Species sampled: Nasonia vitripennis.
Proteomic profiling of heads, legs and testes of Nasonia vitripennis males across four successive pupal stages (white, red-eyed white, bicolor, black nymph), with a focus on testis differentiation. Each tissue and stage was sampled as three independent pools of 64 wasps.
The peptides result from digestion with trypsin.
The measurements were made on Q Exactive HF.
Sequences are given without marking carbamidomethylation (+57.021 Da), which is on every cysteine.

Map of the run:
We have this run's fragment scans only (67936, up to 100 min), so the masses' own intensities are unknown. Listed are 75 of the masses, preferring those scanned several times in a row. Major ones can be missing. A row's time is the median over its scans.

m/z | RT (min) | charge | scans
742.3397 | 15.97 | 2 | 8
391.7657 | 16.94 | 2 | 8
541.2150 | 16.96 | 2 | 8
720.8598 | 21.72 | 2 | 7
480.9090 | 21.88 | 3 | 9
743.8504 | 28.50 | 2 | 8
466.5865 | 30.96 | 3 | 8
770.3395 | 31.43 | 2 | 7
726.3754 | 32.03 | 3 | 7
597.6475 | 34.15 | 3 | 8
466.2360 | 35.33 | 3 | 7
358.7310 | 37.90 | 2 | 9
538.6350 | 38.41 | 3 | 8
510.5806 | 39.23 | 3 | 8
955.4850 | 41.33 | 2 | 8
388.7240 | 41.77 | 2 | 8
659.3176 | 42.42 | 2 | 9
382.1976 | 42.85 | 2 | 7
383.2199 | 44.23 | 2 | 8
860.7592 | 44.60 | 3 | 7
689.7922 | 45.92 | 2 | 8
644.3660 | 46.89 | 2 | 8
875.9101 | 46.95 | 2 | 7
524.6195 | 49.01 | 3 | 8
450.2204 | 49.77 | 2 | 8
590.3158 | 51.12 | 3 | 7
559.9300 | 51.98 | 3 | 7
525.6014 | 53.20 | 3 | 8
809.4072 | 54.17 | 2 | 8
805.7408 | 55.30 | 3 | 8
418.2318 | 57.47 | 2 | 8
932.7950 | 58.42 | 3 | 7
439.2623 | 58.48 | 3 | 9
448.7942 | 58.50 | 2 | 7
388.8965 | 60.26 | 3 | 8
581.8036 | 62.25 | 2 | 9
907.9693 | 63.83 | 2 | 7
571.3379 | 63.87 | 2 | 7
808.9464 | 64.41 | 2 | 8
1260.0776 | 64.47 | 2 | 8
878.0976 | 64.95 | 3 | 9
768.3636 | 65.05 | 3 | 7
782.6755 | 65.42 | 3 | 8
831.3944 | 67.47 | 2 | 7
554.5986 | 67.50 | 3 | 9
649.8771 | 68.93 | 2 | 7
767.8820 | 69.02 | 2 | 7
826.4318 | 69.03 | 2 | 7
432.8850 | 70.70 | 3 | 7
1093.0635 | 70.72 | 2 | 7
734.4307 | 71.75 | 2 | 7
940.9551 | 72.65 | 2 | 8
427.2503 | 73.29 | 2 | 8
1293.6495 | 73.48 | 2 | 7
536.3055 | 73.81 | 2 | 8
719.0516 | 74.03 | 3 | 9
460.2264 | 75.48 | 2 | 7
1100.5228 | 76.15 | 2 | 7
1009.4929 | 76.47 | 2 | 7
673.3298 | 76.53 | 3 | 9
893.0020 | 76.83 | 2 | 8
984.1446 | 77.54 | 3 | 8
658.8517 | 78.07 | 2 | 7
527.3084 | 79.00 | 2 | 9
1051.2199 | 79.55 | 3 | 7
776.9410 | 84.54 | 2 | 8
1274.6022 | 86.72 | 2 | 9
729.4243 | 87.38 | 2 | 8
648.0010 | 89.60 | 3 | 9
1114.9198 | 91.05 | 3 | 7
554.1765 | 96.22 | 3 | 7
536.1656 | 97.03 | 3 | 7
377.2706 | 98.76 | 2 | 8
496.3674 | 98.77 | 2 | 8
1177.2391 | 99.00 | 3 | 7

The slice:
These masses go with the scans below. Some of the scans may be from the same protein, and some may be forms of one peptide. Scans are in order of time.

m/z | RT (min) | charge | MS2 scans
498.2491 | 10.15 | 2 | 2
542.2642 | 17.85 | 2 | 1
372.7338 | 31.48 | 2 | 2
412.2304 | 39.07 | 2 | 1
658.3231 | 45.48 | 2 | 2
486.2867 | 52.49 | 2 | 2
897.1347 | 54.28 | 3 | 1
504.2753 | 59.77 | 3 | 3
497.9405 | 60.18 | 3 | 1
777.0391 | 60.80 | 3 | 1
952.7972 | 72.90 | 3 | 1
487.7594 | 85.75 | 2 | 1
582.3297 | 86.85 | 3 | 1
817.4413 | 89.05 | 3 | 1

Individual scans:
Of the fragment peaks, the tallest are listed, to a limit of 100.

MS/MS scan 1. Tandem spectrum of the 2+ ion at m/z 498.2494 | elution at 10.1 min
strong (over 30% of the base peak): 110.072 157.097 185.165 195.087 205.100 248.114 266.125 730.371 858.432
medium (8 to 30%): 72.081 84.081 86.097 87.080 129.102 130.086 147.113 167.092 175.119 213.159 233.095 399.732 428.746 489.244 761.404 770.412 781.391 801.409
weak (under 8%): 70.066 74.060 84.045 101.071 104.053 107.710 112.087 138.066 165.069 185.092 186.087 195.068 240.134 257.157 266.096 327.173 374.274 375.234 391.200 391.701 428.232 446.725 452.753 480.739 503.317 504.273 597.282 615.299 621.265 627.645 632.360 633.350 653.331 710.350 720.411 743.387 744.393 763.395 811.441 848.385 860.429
Candidate sequences: {"HGAPEETVR": "99%"}
What each peak is: {"110.072": "immonium H", "195.087": "b2", "730.371": "y6", "858.432": "y8", "266.125": "b3", "248.114": "b3-H2O", "801.409": "y7", "175.119": "y1", "489.244": "prec-H2O++", "72.081": "immonium V", "167.092": "a2", "74.060": "immonium T", "84.045": "immonium E-H2O", "375.234": "y3", "504.273": "y4", "70.066": "immonium P", "621.265": "b6", "257.157": "y2-NH3", "112.087": "immonium R-NH3"}

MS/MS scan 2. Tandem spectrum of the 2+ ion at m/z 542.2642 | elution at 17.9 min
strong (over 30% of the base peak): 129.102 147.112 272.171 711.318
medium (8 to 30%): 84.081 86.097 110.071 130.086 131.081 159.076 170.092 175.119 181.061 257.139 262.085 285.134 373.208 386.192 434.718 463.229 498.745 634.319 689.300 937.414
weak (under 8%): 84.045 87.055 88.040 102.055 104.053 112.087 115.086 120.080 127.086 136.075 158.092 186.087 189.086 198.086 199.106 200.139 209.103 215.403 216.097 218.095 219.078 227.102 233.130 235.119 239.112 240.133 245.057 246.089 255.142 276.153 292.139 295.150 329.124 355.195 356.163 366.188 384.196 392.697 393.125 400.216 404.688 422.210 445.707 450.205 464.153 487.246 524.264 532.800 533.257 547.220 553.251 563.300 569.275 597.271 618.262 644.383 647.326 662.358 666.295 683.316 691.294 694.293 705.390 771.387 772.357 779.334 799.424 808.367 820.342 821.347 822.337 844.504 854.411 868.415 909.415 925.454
Candidate sequences: {"SAGPHFNPEK": "99%"}
What each peak is: {"147.112": "y1", "129.102": "y1-H2O", "711.318": "b7", "463.229": "y8++", "130.086": "y1-NH3", "110.071": "immonium H", "84.081": "immonium K-NH3", "285.134": "int. HF", "131.081": "a2", "373.208": "y3", "159.076": "b2", "386.192": "y6++", "434.718": "y7++", "634.319": "y5", "937.414": "b9", "498.745": "y9++", "257.139": "int. HF-CO", "227.102": "int. PE", "925.454": "y8", "597.271": "b6", "771.387": "y6", "533.257": "prec-H2O++", "694.293": "b7-NH3", "235.119": "int. PH", "422.210": "a5", "450.205": "b5", "216.097": "b3", "87.055": "immonium N", "198.086": "b3-H2O", "199.106": "int. PE-CO", "808.367": "b8", "276.153": "y2", "868.415": "y7", "487.246": "y4", "356.163": "b7++", "909.415": "a9", "292.139": "int. GPH", "404.688": "b8++", "84.045": "immonium E-H2O", "120.080": "immonium F", "355.195": "y3-H2O", "102.055": "immonium E"}
Probable second peptide in the scan: NM[+15.9949]MAACDPR (2+, m/z 541.21): y1 175.119, b2 262.085, y2 272.171, b3 393.125, y5 618.262, y6 689.300, y7 820.342

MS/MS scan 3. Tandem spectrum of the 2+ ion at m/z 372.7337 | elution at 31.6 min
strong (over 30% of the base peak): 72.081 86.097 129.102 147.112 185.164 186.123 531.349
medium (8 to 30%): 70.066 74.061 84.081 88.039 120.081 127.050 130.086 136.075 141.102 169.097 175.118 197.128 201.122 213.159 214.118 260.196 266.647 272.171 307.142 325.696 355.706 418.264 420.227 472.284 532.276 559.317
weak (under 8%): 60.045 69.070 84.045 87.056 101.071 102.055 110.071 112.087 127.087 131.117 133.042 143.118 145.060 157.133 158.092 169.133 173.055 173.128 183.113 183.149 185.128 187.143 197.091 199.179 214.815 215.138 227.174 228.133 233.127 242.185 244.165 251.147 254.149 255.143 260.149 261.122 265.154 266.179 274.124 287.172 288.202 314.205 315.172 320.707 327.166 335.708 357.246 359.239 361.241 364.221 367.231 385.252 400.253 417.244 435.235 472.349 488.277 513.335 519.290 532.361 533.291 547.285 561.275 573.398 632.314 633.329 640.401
Candidate sequences: {"NVIGTLK": "90%"}
What each peak is: {"86.097": "immonium L/I", "186.123": "a2", "129.102": "y1-H2O", "72.081": "immonium V", "531.349": "y5", "185.164": "int. VI-CO", "147.112": "y1", "418.264": "y4", "84.081": "immonium K-NH3", "260.196": "y2", "214.118": "b2", "130.086": "y1-NH3", "201.122": "y4-NH3++", "197.128": "int. TL-H2O", "74.061": "immonium T", "213.159": "int. VI", "87.056": "a1", "513.335": "y5-H2O", "242.185": "y2-H2O", "400.253": "y4-H2O", "187.143": "int. TL-CO", "361.241": "y3", "215.138": "int. TL", "266.179": "y5++", "364.221": "prec-NH3++", "197.091": "b2-NH3"}
Probable second peptide in the scan: GTKPYVSLPR (3+, m/z 373.22): y1 175.118, y2 272.171, b3 287.172, y3 385.252, y4 472.284, b5 547.285

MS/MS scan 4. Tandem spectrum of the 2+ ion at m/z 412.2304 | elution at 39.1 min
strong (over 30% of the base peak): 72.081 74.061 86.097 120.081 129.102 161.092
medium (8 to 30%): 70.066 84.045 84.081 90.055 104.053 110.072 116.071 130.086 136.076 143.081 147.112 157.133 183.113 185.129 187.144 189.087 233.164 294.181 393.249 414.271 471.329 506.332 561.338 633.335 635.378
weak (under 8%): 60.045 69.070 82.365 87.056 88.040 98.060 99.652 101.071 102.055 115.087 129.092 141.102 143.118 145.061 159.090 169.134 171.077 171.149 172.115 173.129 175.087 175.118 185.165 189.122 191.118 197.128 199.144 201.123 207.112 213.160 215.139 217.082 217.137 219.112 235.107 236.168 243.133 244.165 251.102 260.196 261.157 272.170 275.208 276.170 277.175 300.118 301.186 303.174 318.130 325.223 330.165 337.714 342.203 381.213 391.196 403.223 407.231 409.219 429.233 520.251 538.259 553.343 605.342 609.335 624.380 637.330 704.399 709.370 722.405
Candidate sequences: {"TSELVFK": "99%"}
What each peak is: {"86.097": "immonium L/I", "72.081": "immonium V", "74.061": "a1", "120.081": "immonium F", "161.092": "a2", "129.102": "y1-H2O", "294.181": "y2", "147.112": "y1", "189.087": "b2", "84.081": "immonium K-NH3", "84.045": "immonium E-H2O", "130.086": "y1-NH3", "635.378": "y5", "393.249": "y3", "506.332": "y4", "102.055": "immonium E", "330.165": "int. SEL", "171.077": "b2-H2O", "243.133": "int. EL", "722.405": "y6", "217.082": "int. SE", "215.139": "int. EL-CO", "342.203": "int. ELV", "276.170": "y2-H2O", "429.233": "int. SELV", "300.118": "b3-H2O", "403.223": "prec-H2O++", "185.165": "int. LV-CO", "704.399": "y6-H2O", "213.160": "int. LV", "60.045": "immonium S", "318.130": "b3"}

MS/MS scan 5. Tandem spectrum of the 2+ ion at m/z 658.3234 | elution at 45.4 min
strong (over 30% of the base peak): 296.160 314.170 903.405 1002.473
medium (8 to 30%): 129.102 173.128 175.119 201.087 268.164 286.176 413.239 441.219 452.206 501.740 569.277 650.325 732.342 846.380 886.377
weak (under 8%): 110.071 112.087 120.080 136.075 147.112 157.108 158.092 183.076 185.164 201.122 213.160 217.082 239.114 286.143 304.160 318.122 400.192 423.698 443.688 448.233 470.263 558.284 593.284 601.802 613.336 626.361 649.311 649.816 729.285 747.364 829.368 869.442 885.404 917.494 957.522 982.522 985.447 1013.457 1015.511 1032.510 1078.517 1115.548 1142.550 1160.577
Candidate sequences: {"[+42.0106]-ASLVGNYQHER": "99%"}
What each peak is: {"903.405": "y7", "314.170": "b3", "1002.473": "y8", "296.160": "b3-H2O", "201.087": "b2", "286.176": "a3", "175.119": "y1", "501.740": "y8++", "846.380": "y6", "732.342": "y5", "452.206": "y7++", "886.377": "y7-NH3", "569.277": "y4", "441.219": "y3", "173.128": "int. SL-CO", "413.239": "b4", "304.160": "y2", "201.122": "int. SL", "985.447": "y8-NH3", "110.071": "immonium H", "183.076": "b2-H2O", "601.802": "y10++", "1115.548": "y9", "185.164": "int. LV-CO", "558.284": "y9++", "157.108": "y1-H2O", "136.075": "immonium Y", "112.087": "immonium R-NH3", "423.698": "y6++", "470.263": "b5", "747.364": "b7", "649.816": "prec-NH3++", "649.311": "prec-H2O++", "593.284": "y10-NH3++", "158.092": "y1-NH3", "213.160": "int. LV", "443.688": "y7-NH3++"}
Probable second peptide in the scan: RQDILNELCR (2+, m/z 658.84): b3 400.192, y3 448.233, b5 626.361, b7 869.442, y8 1032.510, y9 1160.577

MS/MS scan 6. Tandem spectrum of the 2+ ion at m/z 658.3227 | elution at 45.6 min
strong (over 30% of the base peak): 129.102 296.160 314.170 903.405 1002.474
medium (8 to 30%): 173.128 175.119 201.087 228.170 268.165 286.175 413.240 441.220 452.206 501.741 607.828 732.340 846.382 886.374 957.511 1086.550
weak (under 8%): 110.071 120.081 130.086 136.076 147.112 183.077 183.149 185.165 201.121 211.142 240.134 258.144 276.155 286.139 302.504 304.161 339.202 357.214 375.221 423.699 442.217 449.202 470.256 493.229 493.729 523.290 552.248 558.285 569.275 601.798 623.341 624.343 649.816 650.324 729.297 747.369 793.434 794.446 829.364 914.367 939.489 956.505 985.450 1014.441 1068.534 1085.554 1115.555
The same precursor as scan 5 and at about the same time. Shared peaks include that scan's y6++, y7, y7++, y8, y8++, y9, y9++ and y10++.
Candidate sequences: {"[+42.0106]-ASLVGNYQHER": "99%"}
What each peak is: {"903.405": "y7", "314.170": "b3", "1002.474": "y8", "296.160": "b3-H2O", "201.087": "b2", "286.175": "a3", "501.741": "y8++", "846.382": "y6", "175.119": "y1", "732.340": "y5", "441.220": "y3", "413.240": "b4", "886.374": "y7-NH3", "452.206": "y7++", "173.128": "int. SL-CO", "569.275": "y4", "304.161": "y2", "201.121": "int. SL", "985.450": "y8-NH3", "110.071": "immonium H", "1115.555": "y9", "558.285": "y9++", "601.798": "y10++", "136.076": "immonium Y", "183.077": "b2-H2O", "423.699": "y6++", "829.364": "y6-NH3", "493.729": "y8-NH3++ 13C", "747.369": "b7", "470.256": "b5", "552.248": "y4-NH3", "493.229": "y8-NH3++"}
Probable second peptide in the scan: VKEYGLTFVEK (2+, m/z 656.86): y1 147.112, b2 228.170, y2 276.155, b3 357.214, y3 375.221, y5 623.341, y8 956.505, y9 1085.554

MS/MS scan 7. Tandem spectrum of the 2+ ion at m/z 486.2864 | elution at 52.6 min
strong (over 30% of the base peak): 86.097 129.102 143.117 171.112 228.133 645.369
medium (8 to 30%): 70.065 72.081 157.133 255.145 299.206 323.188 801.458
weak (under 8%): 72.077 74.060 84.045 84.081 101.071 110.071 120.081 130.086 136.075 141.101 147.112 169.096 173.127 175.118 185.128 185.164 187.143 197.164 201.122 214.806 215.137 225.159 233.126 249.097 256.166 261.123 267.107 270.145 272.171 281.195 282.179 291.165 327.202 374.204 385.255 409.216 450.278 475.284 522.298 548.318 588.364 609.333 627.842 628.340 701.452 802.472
Candidate sequences: {"AVGVPYIPR": "99%"}
What each peak is: {"645.369": "y5", "228.133": "b3", "143.117": "a2", "86.097": "immonium L/I", "171.112": "b2", "299.206": "a4", "72.081": "immonium V", "801.458": "y7", "323.188": "y5++", "70.065": "immonium P", "255.145": "y2-NH3", "175.118": "y1", "272.171": "y2", "327.202": "b4", "261.123": "int. PY", "136.075": "immonium Y", "548.318": "y4", "628.340": "y5-NH3", "233.126": "int. PY-CO", "385.255": "y3", "374.204": "int. PYI", "256.166": "int. VGV"}

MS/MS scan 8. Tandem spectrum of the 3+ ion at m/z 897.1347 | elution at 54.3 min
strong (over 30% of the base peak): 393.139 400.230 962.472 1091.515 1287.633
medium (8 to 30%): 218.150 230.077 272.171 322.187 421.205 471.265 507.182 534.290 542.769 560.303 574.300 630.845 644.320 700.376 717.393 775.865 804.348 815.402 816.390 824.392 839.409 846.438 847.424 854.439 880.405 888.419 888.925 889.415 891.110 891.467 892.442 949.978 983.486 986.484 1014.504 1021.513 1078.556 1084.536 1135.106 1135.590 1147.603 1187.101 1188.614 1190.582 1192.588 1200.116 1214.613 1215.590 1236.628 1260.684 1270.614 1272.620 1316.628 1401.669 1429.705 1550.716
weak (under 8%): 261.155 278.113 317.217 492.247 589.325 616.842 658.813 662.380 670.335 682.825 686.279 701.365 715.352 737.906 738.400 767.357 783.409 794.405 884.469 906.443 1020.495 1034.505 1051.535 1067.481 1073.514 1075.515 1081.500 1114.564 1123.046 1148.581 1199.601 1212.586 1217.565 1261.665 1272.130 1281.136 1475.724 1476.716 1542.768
Candidate sequences: {"KYELKEDQIILTMTHEQSGQVAK": "99%"}
What each peak is: {"1084.536": "y10", "983.486": "y9", "889.415": "b7-NH3", "1215.590": "y11", "846.438": "y8", "1316.628": "y12", "218.150": "y2", "1429.705": "y13", "891.467": "prec-NH3+++", "1187.101": "b20++", "534.290": "b4", "1078.556": "y19++", "630.845": "b10++", "717.393": "y7", "1135.106": "y20++", "1147.603": "b9", "1014.504": "y18++", "1272.620": "y22-NH3++", "1236.628": "b21++", "542.769": "y10++", "1260.684": "b10", "421.205": "b3", "574.300": "b9++", "949.978": "y17++", "1542.768": "y14", "715.352": "y13++", "658.813": "y12++", "492.247": "y9++", "906.443": "b7", "589.325": "y6", "1034.505": "b8", "1281.136": "y22++", "1123.046": "b19++", "317.217": "y3", "662.380": "b5", "1199.601": "y21++", "1272.130": "b22++", "1114.564": "b19-NH3++", "737.906": "b12++"}

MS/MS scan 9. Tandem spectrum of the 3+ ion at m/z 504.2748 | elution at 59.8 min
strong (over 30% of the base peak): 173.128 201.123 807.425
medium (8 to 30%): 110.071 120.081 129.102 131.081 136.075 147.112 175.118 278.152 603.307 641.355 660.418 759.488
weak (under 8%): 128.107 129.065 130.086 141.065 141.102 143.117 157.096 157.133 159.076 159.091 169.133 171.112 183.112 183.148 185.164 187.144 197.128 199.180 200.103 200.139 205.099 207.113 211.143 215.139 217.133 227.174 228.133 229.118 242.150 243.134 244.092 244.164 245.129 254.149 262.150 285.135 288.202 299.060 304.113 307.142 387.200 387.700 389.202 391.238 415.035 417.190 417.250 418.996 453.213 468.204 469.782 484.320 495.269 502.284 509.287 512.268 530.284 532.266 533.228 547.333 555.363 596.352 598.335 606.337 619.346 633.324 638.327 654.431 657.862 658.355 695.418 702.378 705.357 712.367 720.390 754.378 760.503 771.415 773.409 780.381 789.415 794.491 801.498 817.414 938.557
Candidate sequences: not identified

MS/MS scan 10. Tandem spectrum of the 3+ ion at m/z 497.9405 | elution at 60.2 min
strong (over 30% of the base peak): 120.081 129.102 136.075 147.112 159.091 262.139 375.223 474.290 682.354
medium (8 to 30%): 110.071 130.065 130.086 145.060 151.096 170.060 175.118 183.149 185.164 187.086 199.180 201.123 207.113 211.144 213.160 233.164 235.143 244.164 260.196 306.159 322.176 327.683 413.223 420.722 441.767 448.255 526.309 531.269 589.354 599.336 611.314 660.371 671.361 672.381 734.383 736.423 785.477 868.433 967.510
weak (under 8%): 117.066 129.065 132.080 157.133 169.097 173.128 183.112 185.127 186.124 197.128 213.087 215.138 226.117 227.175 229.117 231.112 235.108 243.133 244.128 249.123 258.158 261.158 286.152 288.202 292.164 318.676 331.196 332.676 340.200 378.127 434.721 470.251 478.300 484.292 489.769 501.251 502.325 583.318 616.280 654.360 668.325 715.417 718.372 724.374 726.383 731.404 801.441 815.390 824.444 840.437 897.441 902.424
Candidate sequences: no peptide assigned

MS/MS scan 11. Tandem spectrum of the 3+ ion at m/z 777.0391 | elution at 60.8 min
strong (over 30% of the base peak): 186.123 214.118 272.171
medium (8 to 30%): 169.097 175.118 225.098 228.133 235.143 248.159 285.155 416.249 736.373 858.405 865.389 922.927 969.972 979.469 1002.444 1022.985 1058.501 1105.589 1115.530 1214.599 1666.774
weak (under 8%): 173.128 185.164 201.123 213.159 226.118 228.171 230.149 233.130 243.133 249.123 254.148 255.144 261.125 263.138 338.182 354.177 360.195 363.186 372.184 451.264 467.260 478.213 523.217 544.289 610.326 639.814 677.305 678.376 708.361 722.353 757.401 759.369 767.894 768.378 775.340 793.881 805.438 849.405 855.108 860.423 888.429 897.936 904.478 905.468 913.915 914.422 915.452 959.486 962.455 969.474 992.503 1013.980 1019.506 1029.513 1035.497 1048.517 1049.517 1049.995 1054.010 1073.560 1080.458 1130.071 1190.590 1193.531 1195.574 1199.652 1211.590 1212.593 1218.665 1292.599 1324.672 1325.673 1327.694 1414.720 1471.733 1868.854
Candidate sequences: {"NVASLEEDGSLVIHSTAQDDTK": "90%"}
What each peak is: {"186.123": "a2", "214.118": "b2", "1002.444": "b10", "1058.501": "y20++", "248.159": "y2", "1022.985": "y19++", "285.155": "b3", "865.389": "y8", "922.927": "y17++", "979.469": "y18++", "736.373": "y14++", "858.405": "y16++", "225.098": "int. HS", "354.177": "b4-H2O", "914.422": "y17-NH3++", "185.164": "int. LV-CO", "677.305": "y6", "793.881": "y15++", "201.123": "int. SL", "338.182": "int. IHS", "173.128": "int. SL-CO", "913.915": "y17-H2O++", "849.405": "y16-H2O++", "363.186": "y3", "1049.995": "y20-NH3++", "372.184": "b4", "1471.733": "y14", "213.159": "int. LV", "478.213": "y4", "230.149": "y2-H2O", "243.133": "int. LE", "1414.720": "y13", "467.260": "b5-H2O", "1013.980": "y19-H2O++"}

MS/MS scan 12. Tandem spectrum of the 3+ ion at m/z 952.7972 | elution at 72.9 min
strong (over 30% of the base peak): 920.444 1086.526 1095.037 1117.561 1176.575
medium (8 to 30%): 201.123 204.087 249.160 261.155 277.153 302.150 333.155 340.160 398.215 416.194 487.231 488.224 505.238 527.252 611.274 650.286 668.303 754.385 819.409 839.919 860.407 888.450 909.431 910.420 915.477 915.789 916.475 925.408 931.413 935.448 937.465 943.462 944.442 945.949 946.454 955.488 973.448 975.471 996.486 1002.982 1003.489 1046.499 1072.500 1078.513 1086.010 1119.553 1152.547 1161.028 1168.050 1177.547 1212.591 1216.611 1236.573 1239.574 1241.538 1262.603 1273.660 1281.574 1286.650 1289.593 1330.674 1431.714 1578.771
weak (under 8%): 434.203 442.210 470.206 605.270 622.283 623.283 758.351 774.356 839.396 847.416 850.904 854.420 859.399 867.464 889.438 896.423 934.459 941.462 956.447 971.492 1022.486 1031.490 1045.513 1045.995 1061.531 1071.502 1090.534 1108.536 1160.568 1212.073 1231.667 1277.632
Candidate sequences: {"NAFTAYPSGGPSQFTNVYSINLEHNK": "90%"}
What each peak is: {"1095.037": "y20++", "1117.561": "y9", "1086.526": "y20-NH3++", "1176.575": "y21++", "333.155": "b3", "398.215": "y3", "754.385": "y6", "487.231": "b5-H2O", "1003.489": "y18++ 13C", "1578.771": "y13", "1431.714": "y12", "416.194": "b4-H2O", "261.155": "y2", "888.450": "y15-H2O++", "1330.674": "y11", "505.238": "b5", "1216.611": "y10", "668.303": "b6", "1289.593": "b24-H2O++", "1046.499": "y19++", "1262.603": "y23++", "527.252": "y4", "201.123": "int. SI", "1002.982": "y18++", "937.465": "y8-NH3", "1086.010": "y20-H2O++", "650.286": "b6-H2O", "1168.050": "y21-NH3++", "867.464": "y7", "1212.073": "y22++", "434.203": "b4"}

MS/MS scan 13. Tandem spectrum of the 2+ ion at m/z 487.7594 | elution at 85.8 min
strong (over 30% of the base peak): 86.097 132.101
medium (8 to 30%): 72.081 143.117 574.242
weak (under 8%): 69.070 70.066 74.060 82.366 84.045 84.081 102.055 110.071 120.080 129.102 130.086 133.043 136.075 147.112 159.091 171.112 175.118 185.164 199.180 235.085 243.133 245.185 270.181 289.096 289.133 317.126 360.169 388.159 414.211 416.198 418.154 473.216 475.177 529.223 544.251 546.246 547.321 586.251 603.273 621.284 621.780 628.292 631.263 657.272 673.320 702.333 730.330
Candidate sequences: {"WACGVVGIL": "99%"}
What each peak is: {"86.097": "immonium L/I", "132.101": "y1", "72.081": "immonium V", "143.117": "int. GI-CO", "574.242": "b5", "730.330": "b7", "171.112": "int. GI", "317.126": "int. CGV", "159.091": "immonium W", "546.246": "a5", "702.333": "a7", "245.185": "y2", "289.096": "int. ACG", "270.181": "int. VGI", "475.177": "b4", "418.154": "b3", "416.198": "int. CGVV", "133.043": "immonium C(cam)", "673.320": "b6"}

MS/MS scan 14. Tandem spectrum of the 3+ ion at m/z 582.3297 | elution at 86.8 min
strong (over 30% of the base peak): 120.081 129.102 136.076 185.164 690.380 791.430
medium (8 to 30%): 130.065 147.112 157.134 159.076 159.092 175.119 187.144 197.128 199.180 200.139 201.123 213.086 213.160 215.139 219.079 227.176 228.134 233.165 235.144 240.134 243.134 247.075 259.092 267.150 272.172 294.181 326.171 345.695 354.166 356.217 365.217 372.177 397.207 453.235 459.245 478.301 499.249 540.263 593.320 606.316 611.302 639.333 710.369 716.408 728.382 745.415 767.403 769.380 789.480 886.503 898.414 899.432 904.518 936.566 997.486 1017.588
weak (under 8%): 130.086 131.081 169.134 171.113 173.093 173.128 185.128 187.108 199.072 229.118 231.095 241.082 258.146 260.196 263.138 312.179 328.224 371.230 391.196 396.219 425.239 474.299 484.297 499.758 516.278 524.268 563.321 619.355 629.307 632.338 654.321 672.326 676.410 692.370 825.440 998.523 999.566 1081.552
Candidate sequences: {"EELVASVLLTPDLAFK": "99%"}
What each peak is: {"120.081": "immonium F", "690.380": "y6", "791.430": "y7", "129.102": "y1-H2O", "904.518": "y8", "147.112": "y1", "478.301": "y4", "345.695": "y6++", "453.235": "b4-H2O", "611.302": "b6-H2O", "259.092": "b2", "710.369": "b7-H2O", "886.503": "y8-H2O", "354.166": "b3-H2O", "397.207": "int. PDLA", "326.171": "int. PDL", "240.134": "int. VAS-H2O", "372.177": "b3", "294.181": "y2", "728.382": "b7", "365.217": "y3", "1017.588": "y9", "130.086": "y1-NH3", "524.268": "b5-H2O", "371.230": "int. LVAS", "241.082": "b2-H2O", "396.219": "y7++", "231.095": "a2", "629.307": "b6", "258.146": "int. VAS", "328.224": "int. LLT"}

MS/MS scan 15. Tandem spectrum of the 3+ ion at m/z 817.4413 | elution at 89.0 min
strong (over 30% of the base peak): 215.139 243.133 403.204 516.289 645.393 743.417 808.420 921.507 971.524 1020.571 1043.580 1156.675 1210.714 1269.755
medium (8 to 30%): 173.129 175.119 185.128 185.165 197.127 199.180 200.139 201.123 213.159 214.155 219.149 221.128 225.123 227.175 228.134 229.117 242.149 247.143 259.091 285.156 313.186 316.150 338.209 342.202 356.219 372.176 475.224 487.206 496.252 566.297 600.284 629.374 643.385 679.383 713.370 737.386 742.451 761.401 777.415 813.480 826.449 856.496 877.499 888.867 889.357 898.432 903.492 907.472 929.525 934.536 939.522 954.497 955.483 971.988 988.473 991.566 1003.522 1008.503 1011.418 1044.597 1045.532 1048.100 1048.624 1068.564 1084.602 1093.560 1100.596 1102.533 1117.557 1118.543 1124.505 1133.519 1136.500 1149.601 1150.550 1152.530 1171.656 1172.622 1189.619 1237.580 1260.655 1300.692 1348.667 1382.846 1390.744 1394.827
Candidate sequences: unassigned
Some peaks fit a peptide that may have been co-isolated: ELLLDLEELILINNGLPSSVKK (3+, m/z 817.48): b2 243.133, b3 356.219, y6 645.393, y10 1043.580, y11 1156.675, y12 1269.755, y13 1382.846

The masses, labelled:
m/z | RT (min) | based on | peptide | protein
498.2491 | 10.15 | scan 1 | HGAPEETVR | Superoxide dismutase [Cu-Zn] (A0A7M7IU96)
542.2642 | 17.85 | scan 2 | SAGPHFNPEK | Superoxide dismutase [Cu-Zn] (A0A7M7IU96)
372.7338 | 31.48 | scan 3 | NVIGTLK | Superoxide dismutase [Cu-Zn] (A0A7M7IU96)
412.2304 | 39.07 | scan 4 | TSELVFK | Lipocalin/cytosolic fatty-acid binding domain-containing protein (A0A7M7QQ99)
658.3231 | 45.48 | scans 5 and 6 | [+42.0106]-ASLVGNYQHER | Lipocalin/cytosolic fatty-acid binding domain-containing protein (A0A7M7QQ99)
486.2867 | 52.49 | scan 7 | AVGVPYIPR | Lipocalin/cytosolic fatty-acid binding domain-containing protein (A0A7M7QQ99)
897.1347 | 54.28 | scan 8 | KYELKEDQIILTMTHEQSGQVAK | Lipocalin/cytosolic fatty-acid binding domain-containing protein (A0A7M7QQ99)
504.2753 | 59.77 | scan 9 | unknown | -
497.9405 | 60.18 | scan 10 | unknown | -
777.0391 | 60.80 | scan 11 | NVASLEEDGSLVIHSTAQDDTK | Lipocalin/cytosolic fatty-acid binding domain-containing protein (A0A7M7QQ99)
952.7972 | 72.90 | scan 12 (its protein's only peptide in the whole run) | NAFTAYPSGGPSQFTNVYSINLEHNK | Leucine-rich repeat protein soc-2 homolog (A0A7M7G5D0) (rests on one peptide)
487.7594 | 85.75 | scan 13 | WACGVVGIL | Superoxide dismutase [Cu-Zn] (A0A7M7IU96)
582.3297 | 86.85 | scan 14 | EELVASVLLTPDLAFK | Superoxide dismutase [Cu-Zn] (A0A7M7IU96)
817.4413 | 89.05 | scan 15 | unknown | -

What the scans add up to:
- Scans 1, 2, 3, 13 and 14: 5 peptides of Superoxide dismutase [Cu-Zn] (100113681, A0A7M7IU96). These scans cover residues 18-33, 36-42, 83-92, 95-103 and 168-176 of its 176 residues.
- Scans 4, 5, 6, 7, 8 and 11: 5 peptides of Lipocalin/cytosolic fatty-acid binding domain-containing protein (103316662, A0A7M7QQ99). These scans cover residues 2-12, 22-30, 61-67, 84-105 and 109-131 of its 138 residues.